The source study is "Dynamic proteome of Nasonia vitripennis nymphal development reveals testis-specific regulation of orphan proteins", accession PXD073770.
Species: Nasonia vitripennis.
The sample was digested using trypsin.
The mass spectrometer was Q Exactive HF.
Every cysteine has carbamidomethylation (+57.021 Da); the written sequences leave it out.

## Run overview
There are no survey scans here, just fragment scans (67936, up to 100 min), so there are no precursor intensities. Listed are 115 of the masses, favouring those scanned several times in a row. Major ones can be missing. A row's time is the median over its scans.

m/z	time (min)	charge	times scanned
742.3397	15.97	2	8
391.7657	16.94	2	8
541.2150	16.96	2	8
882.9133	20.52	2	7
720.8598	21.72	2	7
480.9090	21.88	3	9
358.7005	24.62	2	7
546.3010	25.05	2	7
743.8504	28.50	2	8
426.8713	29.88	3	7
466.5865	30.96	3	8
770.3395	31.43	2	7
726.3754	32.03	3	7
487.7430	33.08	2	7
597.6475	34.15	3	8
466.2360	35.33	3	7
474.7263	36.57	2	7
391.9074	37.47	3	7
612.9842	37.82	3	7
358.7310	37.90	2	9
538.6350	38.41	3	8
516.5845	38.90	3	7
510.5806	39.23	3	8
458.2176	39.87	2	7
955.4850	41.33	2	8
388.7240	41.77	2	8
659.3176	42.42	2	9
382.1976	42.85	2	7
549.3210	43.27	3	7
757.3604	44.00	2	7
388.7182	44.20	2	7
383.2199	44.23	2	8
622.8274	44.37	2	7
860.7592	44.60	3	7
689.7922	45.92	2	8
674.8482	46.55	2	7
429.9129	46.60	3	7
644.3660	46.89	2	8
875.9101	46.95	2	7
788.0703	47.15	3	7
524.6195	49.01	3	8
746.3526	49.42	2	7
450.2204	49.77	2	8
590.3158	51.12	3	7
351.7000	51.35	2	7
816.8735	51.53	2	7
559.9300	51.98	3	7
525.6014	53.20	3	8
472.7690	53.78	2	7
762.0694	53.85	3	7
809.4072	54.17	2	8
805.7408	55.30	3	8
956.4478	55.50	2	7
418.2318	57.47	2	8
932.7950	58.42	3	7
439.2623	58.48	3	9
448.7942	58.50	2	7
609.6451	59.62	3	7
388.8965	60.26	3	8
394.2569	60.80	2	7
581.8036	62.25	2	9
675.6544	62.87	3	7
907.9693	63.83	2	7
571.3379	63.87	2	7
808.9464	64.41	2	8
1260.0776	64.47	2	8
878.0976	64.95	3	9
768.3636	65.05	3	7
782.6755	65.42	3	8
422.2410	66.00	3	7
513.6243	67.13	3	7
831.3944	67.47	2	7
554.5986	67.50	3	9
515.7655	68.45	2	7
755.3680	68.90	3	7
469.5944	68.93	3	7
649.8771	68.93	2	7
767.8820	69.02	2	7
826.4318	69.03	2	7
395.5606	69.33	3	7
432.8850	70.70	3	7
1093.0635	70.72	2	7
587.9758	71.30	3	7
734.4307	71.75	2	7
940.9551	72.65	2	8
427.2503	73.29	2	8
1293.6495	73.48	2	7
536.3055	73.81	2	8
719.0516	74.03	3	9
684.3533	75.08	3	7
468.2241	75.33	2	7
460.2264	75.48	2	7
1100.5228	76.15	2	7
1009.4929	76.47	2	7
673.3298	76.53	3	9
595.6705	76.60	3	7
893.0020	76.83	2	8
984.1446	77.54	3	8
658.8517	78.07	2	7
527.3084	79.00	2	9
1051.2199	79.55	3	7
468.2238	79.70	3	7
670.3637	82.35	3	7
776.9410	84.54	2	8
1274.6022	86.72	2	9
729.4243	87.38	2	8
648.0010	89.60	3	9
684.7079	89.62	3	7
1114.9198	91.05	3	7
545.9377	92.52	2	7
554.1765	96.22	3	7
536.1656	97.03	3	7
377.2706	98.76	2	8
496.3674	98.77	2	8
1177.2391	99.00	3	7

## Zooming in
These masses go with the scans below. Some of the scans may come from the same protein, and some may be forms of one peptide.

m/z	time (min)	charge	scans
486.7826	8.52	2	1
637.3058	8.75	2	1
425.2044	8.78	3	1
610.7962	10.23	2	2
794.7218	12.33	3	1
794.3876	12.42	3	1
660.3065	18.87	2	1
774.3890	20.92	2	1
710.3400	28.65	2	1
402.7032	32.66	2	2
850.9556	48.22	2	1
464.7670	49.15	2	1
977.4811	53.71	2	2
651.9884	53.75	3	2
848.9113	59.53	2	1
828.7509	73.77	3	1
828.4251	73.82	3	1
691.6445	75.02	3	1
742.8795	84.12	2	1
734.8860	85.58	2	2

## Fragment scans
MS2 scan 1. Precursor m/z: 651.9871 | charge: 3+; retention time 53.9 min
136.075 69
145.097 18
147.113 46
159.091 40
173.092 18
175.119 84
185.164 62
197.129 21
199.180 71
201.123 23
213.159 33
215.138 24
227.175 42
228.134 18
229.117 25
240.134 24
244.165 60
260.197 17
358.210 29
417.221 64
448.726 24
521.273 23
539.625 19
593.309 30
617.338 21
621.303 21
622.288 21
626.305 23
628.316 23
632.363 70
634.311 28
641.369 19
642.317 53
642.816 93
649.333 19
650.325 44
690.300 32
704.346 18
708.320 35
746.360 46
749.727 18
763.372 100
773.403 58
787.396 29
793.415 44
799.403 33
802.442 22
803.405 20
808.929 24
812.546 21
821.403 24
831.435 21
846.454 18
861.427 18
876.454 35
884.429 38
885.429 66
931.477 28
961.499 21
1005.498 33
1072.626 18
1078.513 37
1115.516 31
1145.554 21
Possible peptides:
* EKYESALQEINQYNPK (secure)
Annotated peaks: y(1) = 147.113, y(2) = 244.165, y(3) = 358.210, y(4) = 521.273, y(5) = 649.333, y(6) = 763.372, y(7) = 876.454, y(8) = 1005.498, b(6) = 708.320, b(7) = 821.403, b(9) = 1078.513, y(6)-NH3 = 746.360, b(2)-H2O = 240.134, b(6)-H2O = 690.300, b(7)-H2O = 803.405, imm(Y) = 136.075

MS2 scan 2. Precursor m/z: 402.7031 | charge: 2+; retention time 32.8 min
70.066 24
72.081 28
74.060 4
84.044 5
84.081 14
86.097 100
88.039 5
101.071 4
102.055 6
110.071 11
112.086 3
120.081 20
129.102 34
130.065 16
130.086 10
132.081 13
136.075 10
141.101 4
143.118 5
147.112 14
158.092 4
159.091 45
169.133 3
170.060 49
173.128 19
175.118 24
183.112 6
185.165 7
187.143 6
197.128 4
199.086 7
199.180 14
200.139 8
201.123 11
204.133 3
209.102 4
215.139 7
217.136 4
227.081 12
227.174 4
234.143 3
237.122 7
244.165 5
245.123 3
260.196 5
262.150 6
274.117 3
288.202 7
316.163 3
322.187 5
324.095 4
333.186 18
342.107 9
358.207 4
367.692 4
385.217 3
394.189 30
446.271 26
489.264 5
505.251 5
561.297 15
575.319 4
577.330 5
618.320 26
Possible peptides:
* WGDIASR (secure)
Annotated peaks: y(1) = 175.118, y(2) = 262.150, y(3) = 333.186, y(4) = 446.271, y(5) = 561.297, y(6) = 618.320, y(1)-NH3 = 158.092, y(2)-NH3 = 245.123, y(3)-NH3 = 316.163, precursor-NH3(2+) = 394.189, imm(L/I) = 86.097, imm(D) = 88.039, imm(R-NH3) = 112.086, imm(W) = 159.091

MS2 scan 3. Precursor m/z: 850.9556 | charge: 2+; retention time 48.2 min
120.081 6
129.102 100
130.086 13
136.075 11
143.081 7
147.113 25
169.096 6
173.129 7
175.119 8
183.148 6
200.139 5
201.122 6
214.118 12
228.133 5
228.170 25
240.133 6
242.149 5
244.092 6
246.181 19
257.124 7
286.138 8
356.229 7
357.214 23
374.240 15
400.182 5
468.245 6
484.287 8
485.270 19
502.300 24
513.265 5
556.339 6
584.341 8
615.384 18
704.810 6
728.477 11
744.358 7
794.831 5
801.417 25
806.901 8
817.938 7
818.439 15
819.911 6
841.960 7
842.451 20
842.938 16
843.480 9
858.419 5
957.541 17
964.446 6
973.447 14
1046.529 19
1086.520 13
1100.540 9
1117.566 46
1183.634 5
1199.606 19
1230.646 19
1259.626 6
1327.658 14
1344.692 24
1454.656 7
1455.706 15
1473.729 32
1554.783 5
Possible peptides:
* VKENLCNDIIQQVK (secure)
Annotated peaks: y(1) = 147.113, y(2) = 246.181, y(3) = 374.240, y(4) = 502.300, y(5) = 615.384, y(6) = 728.477, y(7) = 843.480, y(8) = 957.541, y(9) = 1117.566, y(10) = 1230.646, y(11) = 1344.692, y(12) = 1473.729, y(13)(2+) = 801.417, b(2) = 228.170, b(3) = 357.214, b(5) = 584.341, b(6) = 744.358, b(7) = 858.419, b(8) = 973.447, b(9) = 1086.520, b(10) = 1199.606, b(11) = 1327.658, b(12) = 1455.706, b(13) = 1554.783, y(1)-H2O = 129.102, y(1)-NH3 = 130.086, y(3)-H2O = 356.229, y(4)-H2O = 484.287, y(4)-NH3 = 485.270, y(9)-NH3 = 1100.540, precursor-H2O(2+) = 841.960, precursor-NH3(2+) = 842.451, internal NL-CO = 200.139, internal NL = 228.133, internal IQ = 242.149, internal EN = 244.092, internal QQ = 257.124

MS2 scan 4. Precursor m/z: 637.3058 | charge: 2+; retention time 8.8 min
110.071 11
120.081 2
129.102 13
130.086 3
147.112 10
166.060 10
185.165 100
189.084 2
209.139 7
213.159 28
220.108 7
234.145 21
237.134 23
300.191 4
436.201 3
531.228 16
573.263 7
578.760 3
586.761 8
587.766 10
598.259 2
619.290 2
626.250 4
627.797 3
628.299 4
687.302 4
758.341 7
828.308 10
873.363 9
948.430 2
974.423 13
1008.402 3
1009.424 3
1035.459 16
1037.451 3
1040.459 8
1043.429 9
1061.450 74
Possible peptides:
* VISTDANHSDSK (secure)
Annotated peaks: y(1) = 147.112, y(2) = 234.145, y(4) = 436.201, y(5) = 573.263, y(6) = 687.302, y(7) = 758.341, y(8) = 873.363, y(9) = 974.423, y(10) = 1061.450, y(10)(2+) = 531.228, y(11)(2+) = 587.766, b(2) = 213.159, b(3) = 300.191, b(10) = 1040.459, y(1)-H2O = 129.102, y(1)-NH3 = 130.086, y(10)-H2O = 1043.429, y(11)-H2O(2+) = 578.760, a(2) = 185.165, precursor-H2O(2+) = 628.299, imm(H) = 110.071

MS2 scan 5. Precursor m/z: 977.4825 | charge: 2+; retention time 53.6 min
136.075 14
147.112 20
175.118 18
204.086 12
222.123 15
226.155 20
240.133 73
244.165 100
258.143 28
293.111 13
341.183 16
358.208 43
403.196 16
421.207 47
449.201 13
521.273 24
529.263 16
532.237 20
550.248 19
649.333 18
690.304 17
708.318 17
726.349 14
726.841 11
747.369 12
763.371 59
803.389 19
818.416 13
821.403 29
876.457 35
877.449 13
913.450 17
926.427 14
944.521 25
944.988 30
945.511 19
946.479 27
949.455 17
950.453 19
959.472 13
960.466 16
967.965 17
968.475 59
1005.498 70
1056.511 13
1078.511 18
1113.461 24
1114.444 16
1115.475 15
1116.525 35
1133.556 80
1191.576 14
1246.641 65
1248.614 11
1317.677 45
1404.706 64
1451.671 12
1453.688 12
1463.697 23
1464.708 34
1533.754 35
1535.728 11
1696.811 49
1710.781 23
Same neutral mass as scan 1, at another charge and at about the same time. Shared peaks include scan 1's y(1), y(2), y(3), y(4), y(5), y(6), y(7) and y(8).
Possible peptides:
* EKYESALQEINQYNPK (secure)
Annotated peaks: y(1) = 147.112, y(2) = 244.165, y(3) = 358.208, y(4) = 521.273, y(5) = 649.333, y(6) = 763.371, y(7) = 876.457, y(8) = 1005.498, y(9) = 1133.556, y(10) = 1246.641, y(11) = 1317.677, y(12) = 1404.706, y(13) = 1533.754, y(14) = 1696.811, b(2) = 258.143, b(3) = 421.207, b(4) = 550.248, b(6) = 708.318, b(7) = 821.403, b(8) = 949.455, b(9) = 1078.511, b(10) = 1191.576, b(14) = 1710.781, y(2)-H2O = 226.155, y(3)-NH3 = 341.183, y(9)-NH3 = 1116.525, b(2)-H2O = 240.133, b(3)-H2O = 403.196, b(4)-H2O = 532.237, b(6)-H2O = 690.304, b(7)-H2O = 803.389, precursor-H2O(2+) = 968.475, internal YE = 293.111, imm(Y) = 136.075, b(8) isotope = 950.453

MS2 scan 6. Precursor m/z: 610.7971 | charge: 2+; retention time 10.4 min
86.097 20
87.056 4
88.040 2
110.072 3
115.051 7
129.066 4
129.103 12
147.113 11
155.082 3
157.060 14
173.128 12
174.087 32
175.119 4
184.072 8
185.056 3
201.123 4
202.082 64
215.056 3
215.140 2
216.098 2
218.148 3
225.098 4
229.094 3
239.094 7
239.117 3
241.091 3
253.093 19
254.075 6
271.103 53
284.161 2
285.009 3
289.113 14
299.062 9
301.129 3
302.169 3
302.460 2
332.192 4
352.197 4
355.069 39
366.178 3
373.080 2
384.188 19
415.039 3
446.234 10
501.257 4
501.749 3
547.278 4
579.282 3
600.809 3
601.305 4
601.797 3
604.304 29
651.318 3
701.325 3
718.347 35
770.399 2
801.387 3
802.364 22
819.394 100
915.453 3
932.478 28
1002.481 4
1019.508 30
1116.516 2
Possible peptides:
* NSSITNGTNNAK (secure)
Annotated peaks: y(1) = 147.113, y(2) = 218.148, y(3) = 332.192, y(4) = 446.234, y(5) = 547.278, y(6) = 604.304, y(7) = 718.347, y(8) = 819.394, y(9) = 932.478, y(10) = 1019.508, b(2) = 202.082, b(3) = 289.113, y(1)-H2O = 129.103, y(2)-NH3 = 201.123, y(7)-NH3 = 701.325, y(8)-H2O = 801.387, y(8)-NH3 = 802.364, y(9)-NH3 = 915.453, y(10)-NH3 = 1002.481, y(10)-H2O(2+) = 501.257, y(10)-NH3(2+) = 501.749, b(2)-H2O = 184.072, b(2)-NH3 = 185.056, b(3)-H2O = 271.103, b(4)-H2O = 384.188, a(1) = 87.056, a(2) = 174.087, precursor-H2O(2+) = 601.797, internal IT = 215.140, internal TN = 216.098, internal NN = 229.094, internal SIT-H2O = 284.161, internal SIT = 302.169, imm(L/I) = 86.097

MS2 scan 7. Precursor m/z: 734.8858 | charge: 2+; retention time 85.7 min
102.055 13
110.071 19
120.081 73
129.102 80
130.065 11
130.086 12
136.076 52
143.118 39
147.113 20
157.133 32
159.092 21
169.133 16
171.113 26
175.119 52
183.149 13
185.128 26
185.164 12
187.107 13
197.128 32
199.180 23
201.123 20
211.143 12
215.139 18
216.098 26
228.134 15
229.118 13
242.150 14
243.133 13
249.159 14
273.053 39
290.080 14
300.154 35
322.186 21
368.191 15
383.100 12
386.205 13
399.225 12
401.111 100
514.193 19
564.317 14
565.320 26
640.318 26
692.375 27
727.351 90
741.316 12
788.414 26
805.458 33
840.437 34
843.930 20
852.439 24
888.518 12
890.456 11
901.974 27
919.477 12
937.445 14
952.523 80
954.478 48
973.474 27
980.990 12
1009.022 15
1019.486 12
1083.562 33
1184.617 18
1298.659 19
Possible peptides:
* AVNTMFLQELFR (secure)
Annotated peaks: y(1) = 175.119, y(2) = 322.186, y(4) = 564.317, y(5) = 692.375, y(6) = 805.458, y(7) = 952.523, y(8) = 1083.562, y(9) = 1184.617, y(10) = 1298.659, b(2) = 171.113, b(4) = 386.205, b(4)-H2O = 368.191, a(2) = 143.118, imm(E) = 102.055, imm(F) = 120.081

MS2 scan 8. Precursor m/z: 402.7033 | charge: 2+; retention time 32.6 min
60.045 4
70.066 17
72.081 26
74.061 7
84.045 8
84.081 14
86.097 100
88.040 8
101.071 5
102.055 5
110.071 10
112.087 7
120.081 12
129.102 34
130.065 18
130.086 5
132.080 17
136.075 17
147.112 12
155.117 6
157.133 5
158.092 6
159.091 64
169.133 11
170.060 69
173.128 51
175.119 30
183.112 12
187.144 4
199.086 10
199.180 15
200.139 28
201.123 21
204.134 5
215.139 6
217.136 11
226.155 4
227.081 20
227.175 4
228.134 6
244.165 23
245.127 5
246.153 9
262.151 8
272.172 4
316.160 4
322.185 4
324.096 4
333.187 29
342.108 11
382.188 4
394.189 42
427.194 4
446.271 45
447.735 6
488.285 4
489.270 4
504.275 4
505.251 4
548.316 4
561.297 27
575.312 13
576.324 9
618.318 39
The same precursor as scan 2 and at about the same time. Recurring here: scan 2's y(1), y(2), y(3), y(4), y(5) and y(6).
Possible peptides:
* WGDIASR (secure)
Annotated peaks: y(1) = 175.119, y(2) = 262.151, y(3) = 333.187, y(4) = 446.271, y(5) = 561.297, y(6) = 618.318, y(1)-NH3 = 158.092, y(2)-NH3 = 245.127, y(3)-NH3 = 316.160, precursor-NH3(2+) = 394.189, imm(S) = 60.045, imm(L/I) = 86.097, imm(D) = 88.040, imm(R-NH3) = 112.087, imm(W) = 159.091

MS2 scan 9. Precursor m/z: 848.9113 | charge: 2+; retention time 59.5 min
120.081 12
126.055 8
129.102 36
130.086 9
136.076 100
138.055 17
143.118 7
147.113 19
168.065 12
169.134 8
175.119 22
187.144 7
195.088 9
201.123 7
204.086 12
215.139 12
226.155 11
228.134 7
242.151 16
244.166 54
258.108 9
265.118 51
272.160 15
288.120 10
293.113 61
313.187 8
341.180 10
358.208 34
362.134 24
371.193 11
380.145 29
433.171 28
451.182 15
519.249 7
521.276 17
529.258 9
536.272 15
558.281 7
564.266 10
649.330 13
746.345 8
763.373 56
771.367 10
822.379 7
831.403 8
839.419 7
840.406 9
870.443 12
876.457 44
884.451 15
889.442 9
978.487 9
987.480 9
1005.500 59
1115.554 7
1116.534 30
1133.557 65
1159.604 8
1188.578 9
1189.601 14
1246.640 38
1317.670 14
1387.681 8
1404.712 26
Relative to scan 1, this peptide measures about 257.13 Da lighter. The peaks in common include scan 1's y(1), y(2), y(3), y(4), y(5), y(6), y(7) and y(8). Moved by the same mass: that scan's b(6) to 451.182 (b(4) here), b(7) to 564.266 (b(5) here).
Possible peptides:
* YESALQEINQYNPK (secure)
Annotated peaks: y(1) = 147.113, y(2) = 244.166, y(3) = 358.208, y(4) = 521.276, y(5) = 649.330, y(6) = 763.373, y(7) = 876.457, y(8) = 1005.500, y(9) = 1133.557, y(10) = 1246.640, y(11) = 1317.670, y(12) = 1404.712, b(2) = 293.113, b(3) = 380.145, b(4) = 451.182, b(5) = 564.266, y(1)-H2O = 129.102, y(1)-NH3 = 130.086, y(2)-H2O = 226.155, y(3)-NH3 = 341.180, y(6)-NH3 = 746.345, y(8)-H2O = 987.480, y(9)-H2O = 1115.554, y(9)-NH3 = 1116.534, y(9)-H2O(2+) = 558.281, y(12)-NH3 = 1387.681, b(3)-H2O = 362.134, b(4)-H2O = 433.171, a(2) = 265.118, a(5) = 536.272, precursor-NH3(2+) = 840.406, internal IN = 228.134, internal LQ = 242.151, internal QE = 258.108, internal SAL = 272.160, internal ESA = 288.120, internal ALQ = 313.187, internal LQE = 371.193, imm(Y) = 136.076

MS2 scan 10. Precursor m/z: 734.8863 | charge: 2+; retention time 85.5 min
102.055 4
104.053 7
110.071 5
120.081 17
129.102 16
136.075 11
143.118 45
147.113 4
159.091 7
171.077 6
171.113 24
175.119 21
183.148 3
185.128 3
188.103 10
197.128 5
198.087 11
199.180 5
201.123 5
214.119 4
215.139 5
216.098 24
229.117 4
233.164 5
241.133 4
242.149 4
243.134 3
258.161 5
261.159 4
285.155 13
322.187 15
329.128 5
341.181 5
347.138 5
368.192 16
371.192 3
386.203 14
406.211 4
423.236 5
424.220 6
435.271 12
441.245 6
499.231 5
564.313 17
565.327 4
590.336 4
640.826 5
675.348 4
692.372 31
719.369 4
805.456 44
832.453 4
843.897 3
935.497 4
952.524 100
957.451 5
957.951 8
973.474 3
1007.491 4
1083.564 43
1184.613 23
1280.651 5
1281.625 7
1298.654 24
Same precursor as scan 7 and at about the same time. The peaks in common include scan 7's y(2), y(4), y(5), y(6), y(7), y(8), y(9) and y(10).
Possible peptides:
* AVNTMFLQELFR (secure)
Annotated peaks: y(1) = 175.119, y(2) = 322.187, y(3) = 435.271, y(4) = 564.313, y(5) = 692.372, y(6) = 805.456, y(7) = 952.524, y(8) = 1083.564, y(9) = 1184.613, y(10) = 1298.654, b(2) = 171.113, b(3) = 285.155, b(4) = 386.203, y(5)-NH3 = 675.348, y(7)-NH3 = 935.497, y(10)-H2O = 1280.651, y(10)-NH3 = 1281.625, y(10)-H2O(2+) = 640.826, b(4)-H2O = 368.192, b(5)-H2O = 499.231, a(2) = 143.118, internal NT-CO = 188.103, internal NT-H2O = 198.087, internal VN = 214.119, internal EL-CO = 215.139, internal NT = 216.098, internal FL-CO = 233.164, internal LQ = 242.149, internal EL = 243.134, internal FL = 261.159, internal NTM-H2O = 329.128, internal NTM = 347.138, internal LQE = 371.192, imm(E) = 102.055, imm(M) = 104.053, imm(F) = 120.081

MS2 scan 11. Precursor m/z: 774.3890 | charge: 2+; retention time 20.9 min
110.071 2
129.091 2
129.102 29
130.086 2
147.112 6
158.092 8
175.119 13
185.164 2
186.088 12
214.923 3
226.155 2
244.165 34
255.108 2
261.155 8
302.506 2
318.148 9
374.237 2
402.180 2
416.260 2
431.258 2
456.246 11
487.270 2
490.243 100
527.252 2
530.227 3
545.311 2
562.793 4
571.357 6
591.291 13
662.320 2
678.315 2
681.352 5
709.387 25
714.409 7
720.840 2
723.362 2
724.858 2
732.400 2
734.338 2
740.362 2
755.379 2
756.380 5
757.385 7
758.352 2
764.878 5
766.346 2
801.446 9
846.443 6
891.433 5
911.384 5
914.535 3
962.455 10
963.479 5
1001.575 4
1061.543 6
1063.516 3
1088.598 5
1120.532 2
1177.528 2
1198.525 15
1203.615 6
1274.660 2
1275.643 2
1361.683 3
Possible peptides:
* NASADSSLSPDQVKK picked at isotope +1 (secure)
Annotated peaks: y(1) = 147.112, y(6) = 714.409, y(7) = 801.446, y(8) = 914.535, y(9) = 1001.575, y(10) = 1088.598, y(11) = 1203.615, y(12) = 1274.660, y(13) = 1361.683, y(13)(2+) = 681.352, b(2) = 186.088, y(1)-H2O = 129.102, y(1)-NH3 = 130.086, b(3)-H2O = 255.108, a(2) = 158.092, precursor-H2O(2+) = 764.878

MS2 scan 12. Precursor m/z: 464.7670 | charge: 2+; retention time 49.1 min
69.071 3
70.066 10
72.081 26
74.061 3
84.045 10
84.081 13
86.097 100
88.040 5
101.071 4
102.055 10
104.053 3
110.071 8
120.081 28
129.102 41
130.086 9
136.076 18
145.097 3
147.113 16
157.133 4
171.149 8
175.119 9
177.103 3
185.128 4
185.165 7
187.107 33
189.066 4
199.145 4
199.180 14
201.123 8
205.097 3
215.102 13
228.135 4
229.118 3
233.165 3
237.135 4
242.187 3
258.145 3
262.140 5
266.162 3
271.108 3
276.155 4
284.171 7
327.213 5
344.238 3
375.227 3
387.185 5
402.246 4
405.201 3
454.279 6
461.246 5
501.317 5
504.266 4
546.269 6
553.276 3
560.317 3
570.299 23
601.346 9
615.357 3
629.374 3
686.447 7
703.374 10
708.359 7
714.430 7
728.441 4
Possible peptides:
* DVLFGIHK (secure)
Annotated peaks: y(1) = 147.113, y(2) = 284.171, y(4) = 454.279, y(5) = 601.346, y(6) = 714.430, b(2) = 215.102, y(1)-H2O = 129.102, y(1)-NH3 = 130.086, y(2)-H2O = 266.162, a(1) = 88.040, a(2) = 187.107, internal FG-CO = 177.103, internal FG = 205.097, imm(V) = 72.081, imm(K-NH3) = 84.081, imm(L/I) = 86.097, imm(H) = 110.071, imm(F) = 120.081
Likely interfering peptide: RGLQDIGFVEEK (3+, m/z 464.25): y(2) = 276.155, b(3) = 327.213, y(3) = 405.201, y(4) = 504.266, b(5) = 570.299, y(6) = 708.359

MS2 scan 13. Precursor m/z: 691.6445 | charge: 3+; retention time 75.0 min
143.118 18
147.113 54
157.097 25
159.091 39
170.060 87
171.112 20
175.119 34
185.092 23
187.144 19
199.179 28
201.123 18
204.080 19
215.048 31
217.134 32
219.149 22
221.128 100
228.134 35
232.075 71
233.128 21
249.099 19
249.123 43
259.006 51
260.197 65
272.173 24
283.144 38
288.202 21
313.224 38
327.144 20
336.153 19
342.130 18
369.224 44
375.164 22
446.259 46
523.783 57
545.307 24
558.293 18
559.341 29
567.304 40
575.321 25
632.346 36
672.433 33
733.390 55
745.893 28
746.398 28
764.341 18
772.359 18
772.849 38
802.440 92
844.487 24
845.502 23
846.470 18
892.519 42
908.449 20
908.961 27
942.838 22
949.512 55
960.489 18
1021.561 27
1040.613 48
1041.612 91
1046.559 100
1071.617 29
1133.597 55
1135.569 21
Possible peptides: no reliable match

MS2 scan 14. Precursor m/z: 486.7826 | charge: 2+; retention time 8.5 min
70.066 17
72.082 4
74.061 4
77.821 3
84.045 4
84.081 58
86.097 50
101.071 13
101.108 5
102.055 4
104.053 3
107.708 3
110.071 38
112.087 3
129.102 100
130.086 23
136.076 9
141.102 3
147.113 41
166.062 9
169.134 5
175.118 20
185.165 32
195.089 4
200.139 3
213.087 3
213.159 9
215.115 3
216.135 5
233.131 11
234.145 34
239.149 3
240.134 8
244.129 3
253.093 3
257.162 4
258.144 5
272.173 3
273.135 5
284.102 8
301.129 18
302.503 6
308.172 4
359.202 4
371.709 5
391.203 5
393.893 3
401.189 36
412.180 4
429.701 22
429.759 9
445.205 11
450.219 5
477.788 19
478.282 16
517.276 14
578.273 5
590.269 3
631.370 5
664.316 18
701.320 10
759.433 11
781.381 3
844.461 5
Possible peptides:
* KAQKPWSK (favoured)
Annotated peaks: y(1) = 147.113, y(2) = 234.145, y(4) = 517.276, y(7) = 844.461, b(2) = 200.139, y(1)-H2O = 129.102, y(1)-NH3 = 130.086, y(2)-H2O = 216.135, a(1) = 101.108, imm(P) = 70.066, imm(Q-NH3) = 84.045, imm(K-NH3) = 84.081, imm(Q) = 101.071

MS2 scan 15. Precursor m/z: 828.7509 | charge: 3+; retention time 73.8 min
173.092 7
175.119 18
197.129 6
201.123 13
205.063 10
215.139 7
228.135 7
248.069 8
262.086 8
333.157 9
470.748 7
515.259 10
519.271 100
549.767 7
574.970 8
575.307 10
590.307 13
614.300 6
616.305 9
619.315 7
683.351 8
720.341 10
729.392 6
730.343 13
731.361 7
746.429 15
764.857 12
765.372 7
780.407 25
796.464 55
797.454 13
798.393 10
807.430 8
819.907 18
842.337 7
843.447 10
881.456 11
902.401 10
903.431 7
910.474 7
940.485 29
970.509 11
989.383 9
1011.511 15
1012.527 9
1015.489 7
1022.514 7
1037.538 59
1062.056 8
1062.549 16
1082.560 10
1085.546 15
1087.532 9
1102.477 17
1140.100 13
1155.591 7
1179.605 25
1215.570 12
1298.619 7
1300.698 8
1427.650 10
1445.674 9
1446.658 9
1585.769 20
Possible peptides:
* GM[Oxidation]GVALAHFFKEPATINYPFEK picked at isotope +1 (probable)
Annotated peaks: y(5) = 683.351, y(7) = 910.474, y(8) = 1011.511, y(9) = 1082.560, y(10) = 1179.605, y(10)(2+) = 590.307, y(18)(2+) = 1062.056, y(20)(2+) = 1140.100, b(2) = 205.063, b(3) = 262.086, b(7) = 616.305, b(10)-H2O(2+) = 515.259, b(19)-NH3(2+) = 1022.514, y(18)(2+) isotope = 1062.549

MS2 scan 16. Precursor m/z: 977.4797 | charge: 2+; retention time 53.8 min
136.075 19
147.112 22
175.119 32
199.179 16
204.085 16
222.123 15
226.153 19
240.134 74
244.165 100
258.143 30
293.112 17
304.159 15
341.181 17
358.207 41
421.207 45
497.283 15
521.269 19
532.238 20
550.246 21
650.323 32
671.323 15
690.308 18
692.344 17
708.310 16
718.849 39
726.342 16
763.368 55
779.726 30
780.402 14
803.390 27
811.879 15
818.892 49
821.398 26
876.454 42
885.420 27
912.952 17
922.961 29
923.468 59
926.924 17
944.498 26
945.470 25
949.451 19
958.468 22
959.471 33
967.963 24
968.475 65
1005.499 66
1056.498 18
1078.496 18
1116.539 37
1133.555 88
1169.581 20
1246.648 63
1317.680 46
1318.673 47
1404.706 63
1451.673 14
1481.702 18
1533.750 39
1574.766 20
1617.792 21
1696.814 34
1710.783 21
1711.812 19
Same neutral mass as scan 1, at another charge and at about the same time. Shared peaks include that scan's b(9), y(1), y(2), y(3), y(4), y(6), y(7) and y(8).
Possible peptides:
* EKYESALQEINQYNPK (secure)
Annotated peaks: y(1) = 147.112, y(2) = 244.165, y(3) = 358.207, y(4) = 521.269, y(6) = 763.368, y(7) = 876.454, y(8) = 1005.499, y(9) = 1133.555, y(10) = 1246.648, y(11) = 1317.680, y(12) = 1404.706, y(13) = 1533.750, y(14) = 1696.814, y(15)(2+) = 912.952, b(2) = 258.143, b(3) = 421.207, b(4) = 550.246, b(6) = 708.310, b(7) = 821.398, b(8) = 949.451, b(9) = 1078.496, b(14) = 1710.783, y(2)-H2O = 226.153, y(3)-NH3 = 341.181, y(9)-NH3 = 1116.539, b(2)-H2O = 240.134, b(4)-H2O = 532.238, b(6)-H2O = 690.308, b(7)-H2O = 803.390, precursor-H2O(2+) = 968.475, internal YE = 293.112, imm(Y) = 136.075, y(11) isotope = 1318.673

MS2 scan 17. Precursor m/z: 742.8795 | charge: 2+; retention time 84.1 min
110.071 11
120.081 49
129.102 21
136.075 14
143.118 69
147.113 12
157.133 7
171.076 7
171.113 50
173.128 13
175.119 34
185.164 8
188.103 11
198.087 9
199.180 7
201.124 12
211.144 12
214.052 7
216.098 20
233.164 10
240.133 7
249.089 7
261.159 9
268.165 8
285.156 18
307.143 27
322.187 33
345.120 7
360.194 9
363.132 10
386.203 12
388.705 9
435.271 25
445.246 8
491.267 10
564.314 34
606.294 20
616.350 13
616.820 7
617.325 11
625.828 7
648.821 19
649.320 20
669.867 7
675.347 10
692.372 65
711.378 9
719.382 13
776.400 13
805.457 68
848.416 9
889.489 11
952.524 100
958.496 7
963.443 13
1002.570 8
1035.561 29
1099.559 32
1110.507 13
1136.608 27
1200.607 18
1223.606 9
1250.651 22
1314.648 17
Against scan 10, this peptide measures about 15.99 Da heavier. Recurring here: that scan's b(4), y(1), y(2), y(3), y(4), y(5), y(6) and y(7). Shifted by that mass: that scan's y(8) to 1099.559, y(9) to 1200.607, y(10) to 1314.648.
Possible peptides:
* AVNTM[Oxidation]FLQELFR (secure)
Annotated peaks: y(1) = 175.119, y(2) = 322.187, y(3) = 435.271, y(4) = 564.314, y(5) = 692.372, y(6) = 805.457, y(7) = 952.524, y(8) = 1099.559, y(9) = 1200.607, y(10) = 1314.648, b(2) = 171.113, b(3) = 285.156, b(4) = 386.203, y(5)-NH3 = 675.347, y(8)-CH4SO = 1035.561, y(9)-CH4SO = 1136.608, y(10)-CH4SO = 1250.651, y(10)-H2O(2+) = 648.821, y(10)-NH3(2+) = 649.320, a(2) = 143.118, internal NT-CO = 188.103, internal NT-H2O = 198.087, internal NT = 216.098, internal FL-CO = 233.164, internal TM[Oxidation] = 249.089, internal FL = 261.159, internal NTM[Oxidation]-H2O = 345.120, internal NTM[Oxidation] = 363.132, imm(F) = 120.081
Likely interfering peptide: LGPNSGLHIIIFDEIDAICK (3+, m/z 742.39): y(1) = 147.113, b(3) = 268.165, y(2) = 307.143, y(4) = 491.267, y(5) = 606.294, b(8) = 776.400, y(7) = 848.416, b(9) = 889.489, y(8) = 963.443, b(10) = 1002.570, y(9) = 1110.507

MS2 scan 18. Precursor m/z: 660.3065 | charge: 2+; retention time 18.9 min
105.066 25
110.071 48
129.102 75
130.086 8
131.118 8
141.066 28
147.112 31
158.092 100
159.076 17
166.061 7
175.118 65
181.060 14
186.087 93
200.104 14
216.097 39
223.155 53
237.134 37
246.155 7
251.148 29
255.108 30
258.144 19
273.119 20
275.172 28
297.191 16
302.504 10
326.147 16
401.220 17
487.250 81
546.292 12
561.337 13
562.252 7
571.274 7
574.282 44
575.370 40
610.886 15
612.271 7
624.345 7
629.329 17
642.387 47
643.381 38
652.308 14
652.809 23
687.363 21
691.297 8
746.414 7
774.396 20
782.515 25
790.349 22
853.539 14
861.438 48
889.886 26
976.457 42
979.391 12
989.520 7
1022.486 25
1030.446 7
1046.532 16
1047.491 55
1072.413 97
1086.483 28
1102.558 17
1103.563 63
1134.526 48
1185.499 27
Possible peptides:
* NASADSSLSPDQK (secure)
Annotated peaks: y(1) = 147.112, y(2) = 275.172, y(4) = 487.250, y(5) = 574.282, y(6) = 687.363, y(7) = 774.396, y(8) = 861.438, y(9) = 976.457, y(10) = 1047.491, y(11) = 1134.526, b(2) = 186.087, b(3) = 273.119, y(1)-H2O = 129.102, y(1)-NH3 = 130.086, y(2)-NH3 = 258.144, b(3)-H2O = 255.108, b(4)-H2O = 326.147, a(2) = 158.092

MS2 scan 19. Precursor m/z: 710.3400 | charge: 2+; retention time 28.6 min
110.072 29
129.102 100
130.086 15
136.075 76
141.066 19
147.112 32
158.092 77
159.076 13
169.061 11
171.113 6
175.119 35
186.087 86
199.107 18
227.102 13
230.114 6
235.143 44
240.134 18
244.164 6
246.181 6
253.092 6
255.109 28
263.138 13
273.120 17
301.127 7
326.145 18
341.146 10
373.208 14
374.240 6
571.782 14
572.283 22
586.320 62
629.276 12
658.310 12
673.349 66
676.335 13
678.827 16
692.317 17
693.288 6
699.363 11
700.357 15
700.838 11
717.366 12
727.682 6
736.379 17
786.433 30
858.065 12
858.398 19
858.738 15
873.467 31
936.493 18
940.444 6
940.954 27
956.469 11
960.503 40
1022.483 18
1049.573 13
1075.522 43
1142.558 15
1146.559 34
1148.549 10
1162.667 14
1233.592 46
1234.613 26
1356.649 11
Possible peptides:
* NASADSSLSPDQVK picked at isotope +1 (secure)
Annotated peaks: y(1) = 147.112, y(2) = 246.181, y(3) = 374.240, y(5) = 586.320, y(6) = 673.349, y(7) = 786.433, y(8) = 873.467, y(9) = 960.503, y(10) = 1075.522, y(11) = 1146.559, y(12) = 1233.592, b(2) = 186.087, b(3) = 273.120, y(1)-H2O = 129.102, y(1)-NH3 = 130.086, b(2)-NH3 = 169.061, b(3)-H2O = 255.109, b(4)-H2O = 326.145, a(2) = 158.092, precursor-H2O(2+) = 700.838, internal AS-H2O = 141.066, internal AS = 159.076, internal ASA = 230.114, internal PDQ = 341.146

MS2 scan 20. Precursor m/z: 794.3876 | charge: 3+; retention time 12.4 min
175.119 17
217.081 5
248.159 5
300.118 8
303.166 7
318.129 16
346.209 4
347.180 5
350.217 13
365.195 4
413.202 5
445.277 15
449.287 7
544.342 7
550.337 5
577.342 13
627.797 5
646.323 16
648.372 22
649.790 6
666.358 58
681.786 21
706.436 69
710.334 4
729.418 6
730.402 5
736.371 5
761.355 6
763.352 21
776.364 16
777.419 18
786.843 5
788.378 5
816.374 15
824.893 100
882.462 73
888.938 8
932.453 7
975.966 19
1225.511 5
Possible peptides:
* TDTISSKPPAEKNNHDGNSVNR (secure)
Annotated peaks: y(1) = 175.119, y(6) = 646.323, y(7) = 761.355, y(11)(2+) = 627.797, y(14)(2+) = 776.364, y(15)(2+) = 824.893, y(16)(2+) = 888.938, y(17)(2+) = 932.453, y(18)(2+) = 975.966, b(2) = 217.081, b(3) = 318.129, y(15)-NH3(2+) = 816.374, b(3)-H2O = 300.118, b(4)-H2O = 413.202, precursor-H2O(3+) = 788.378, internal SSK = 303.166

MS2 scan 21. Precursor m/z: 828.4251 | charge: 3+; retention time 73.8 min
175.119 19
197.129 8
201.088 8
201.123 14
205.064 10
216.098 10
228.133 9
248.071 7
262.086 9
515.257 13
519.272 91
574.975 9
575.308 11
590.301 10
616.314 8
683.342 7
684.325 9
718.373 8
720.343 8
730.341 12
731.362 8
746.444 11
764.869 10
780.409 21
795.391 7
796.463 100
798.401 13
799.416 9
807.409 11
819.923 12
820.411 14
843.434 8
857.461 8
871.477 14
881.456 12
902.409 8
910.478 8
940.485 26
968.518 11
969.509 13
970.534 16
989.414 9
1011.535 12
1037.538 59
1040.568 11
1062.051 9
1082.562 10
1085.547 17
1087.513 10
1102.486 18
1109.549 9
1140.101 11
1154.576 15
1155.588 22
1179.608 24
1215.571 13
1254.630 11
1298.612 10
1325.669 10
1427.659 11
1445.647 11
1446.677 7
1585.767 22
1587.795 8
Possible peptides:
* GM[Oxidation]GVALAHFFKEPATINYPFEK (probable)
Annotated peaks: y(5) = 683.342, y(7) = 910.478, y(8) = 1011.535, y(9) = 1082.562, y(10) = 1179.608, y(10)(2+) = 590.301, y(18)(2+) = 1062.051, y(20)(2+) = 1140.101, b(2) = 205.064, b(3) = 262.086, b(7) = 616.314, b(10)-H2O(2+) = 515.257

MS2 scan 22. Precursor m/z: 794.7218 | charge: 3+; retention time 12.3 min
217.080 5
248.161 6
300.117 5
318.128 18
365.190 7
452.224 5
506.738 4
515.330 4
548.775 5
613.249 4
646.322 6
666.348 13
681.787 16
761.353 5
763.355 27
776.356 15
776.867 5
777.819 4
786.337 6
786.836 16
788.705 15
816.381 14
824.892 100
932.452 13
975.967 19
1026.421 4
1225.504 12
Possible peptides:
* TDTISSKPPAEKNNHDGNSVNR picked at isotope +1 (probable)
Annotated peaks: y(6) = 646.322, y(7) = 761.353, y(9)(2+) = 506.738, y(14)(2+) = 776.356, y(15)(2+) = 824.892, y(17)(2+) = 932.452, y(18)(2+) = 975.967, b(2) = 217.080, b(3) = 318.128, y(15)-NH3(2+) = 816.381, b(3)-H2O = 300.117, precursor-NH3(3+) = 788.705

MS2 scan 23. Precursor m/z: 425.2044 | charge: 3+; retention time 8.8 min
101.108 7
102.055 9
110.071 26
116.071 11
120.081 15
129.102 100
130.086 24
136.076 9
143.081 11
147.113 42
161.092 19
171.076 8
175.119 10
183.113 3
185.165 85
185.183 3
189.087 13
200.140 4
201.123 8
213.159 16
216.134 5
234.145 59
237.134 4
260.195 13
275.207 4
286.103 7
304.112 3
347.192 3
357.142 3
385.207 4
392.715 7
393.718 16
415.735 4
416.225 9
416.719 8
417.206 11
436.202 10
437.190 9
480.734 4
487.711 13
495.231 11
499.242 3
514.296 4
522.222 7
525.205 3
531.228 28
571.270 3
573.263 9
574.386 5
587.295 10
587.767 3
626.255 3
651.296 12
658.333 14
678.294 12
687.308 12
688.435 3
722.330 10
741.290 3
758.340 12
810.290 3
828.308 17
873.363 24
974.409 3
The same neutral mass as scan 4, in a different charge state and at about the same time. The peaks in common include that scan's y(4), y(5), y(6), y(7), y(8), y(9), y(10)(2+) and y(11)(2+).
Possible peptides:
* VISTDANHSDSK (secure)
Annotated peaks: y(1) = 147.113, y(2) = 234.145, y(4) = 436.202, y(5) = 573.263, y(6) = 687.308, y(7) = 758.340, y(8) = 873.363, y(8)(2+) = 437.190, y(9) = 974.409, y(9)(2+) = 487.711, y(10)(2+) = 531.228, y(11)(2+) = 587.767, b(2) = 213.159, b(6) = 587.295, y(1)-H2O = 129.102, y(1)-NH3 = 130.086, y(2)-H2O = 216.134, y(10)-H2O(2+) = 522.222, a(2) = 185.165, internal ST-CO = 161.092, internal ST-H2O = 171.076, internal IS-H2O = 183.113, internal ST = 189.087, internal IS = 201.123, internal STD-H2O = 286.103, internal STD = 304.112, imm(K) = 101.108, imm(H) = 110.071

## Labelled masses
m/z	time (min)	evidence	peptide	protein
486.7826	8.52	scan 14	KAQKPWSK (uncertain)	Protein kinase C and casein kinase substrate in neurons protein 2 (A0A7M7QVH3), if the peptide is right
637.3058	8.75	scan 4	VISTDANHSDSK	Protein kinase C and casein kinase substrate in neurons protein 2 (A0A7M7QVH3)
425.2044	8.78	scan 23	VISTDANHSDSK	Protein kinase C and casein kinase substrate in neurons protein 2 (A0A7M7QVH3)
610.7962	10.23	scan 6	NSSITNGTNNAK	Protein kinase C and casein kinase substrate in neurons protein 2 (A0A7M7QVH3)
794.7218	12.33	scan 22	TDTISSKPPAEKNNHDGNSVNR picked at isotope +1	Protein kinase C and casein kinase substrate in neurons protein 2 (A0A7M7QVH3)
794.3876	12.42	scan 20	TDTISSKPPAEKNNHDGNSVNR	Protein kinase C and casein kinase substrate in neurons protein 2 (A0A7M7QVH3)
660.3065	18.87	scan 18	NASADSSLSPDQK	a variant or close relative of Protein kinase C and casein kinase substrate in neurons protein 2 (A0A7M7QVH3)
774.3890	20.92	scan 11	NASADSSLSPDQVKK picked at isotope +1	Protein kinase C and casein kinase substrate in neurons protein 2 (A0A7M7QVH3)
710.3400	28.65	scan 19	NASADSSLSPDQVK picked at isotope +1	Protein kinase C and casein kinase substrate in neurons protein 2 (A0A7M7QVH3)
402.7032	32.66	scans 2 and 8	WGDIASR	4Fe-4S ferredoxin-type domain-containing protein (A0A7M7QZH8)
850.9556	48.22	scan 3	VKENLCNDIIQQVK	Protein kinase C and casein kinase substrate in neurons protein 2 (A0A7M7QVH3)
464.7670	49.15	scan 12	DVLFGIHK	Protein kinase C and casein kinase substrate in neurons protein 2 (A0A7M7QVH3)
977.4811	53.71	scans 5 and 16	EKYESALQEINQYNPK	Protein kinase C and casein kinase substrate in neurons protein 2 (A0A7M7QVH3)
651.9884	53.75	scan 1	EKYESALQEINQYNPK	Protein kinase C and casein kinase substrate in neurons protein 2 (A0A7M7QVH3)
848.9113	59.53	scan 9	YESALQEINQYNPK	Protein kinase C and casein kinase substrate in neurons protein 2 (A0A7M7QVH3)
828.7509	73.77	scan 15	GM[Oxidation]GVALAHFFKEPATINYPFEK picked at isotope +1	4Fe-4S ferredoxin-type domain-containing protein (A0A7M7QZH8)
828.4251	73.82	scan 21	GM[Oxidation]GVALAHFFKEPATINYPFEK	4Fe-4S ferredoxin-type domain-containing protein (A0A7M7QZH8)
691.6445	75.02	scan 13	unlabelled	-
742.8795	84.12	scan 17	AVNTM[Oxidation]FLQELFR	4Fe-4S ferredoxin-type domain-containing protein (A0A7M7QZH8)
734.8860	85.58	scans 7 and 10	AVNTMFLQELFR	4Fe-4S ferredoxin-type domain-containing protein (A0A7M7QZH8)

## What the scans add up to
- Scans 1, 3, 4, 5, 6, 9, 11, 12, 16, 18, 19, 20, 22 and 23: 10 peptides of Protein kinase C and casein kinase substrate in neurons protein 2 (100121912, A0A7M7QVH3) or of its close relatives. Scan 14 may belong here too.
- Scans 2, 7, 8, 10, 15, 17 and 21: 3 peptides of 4Fe-4S ferredoxin-type domain-containing protein (100123160, A0A7M7QZH8). These scans cover residues 39-79 of its 201 residues.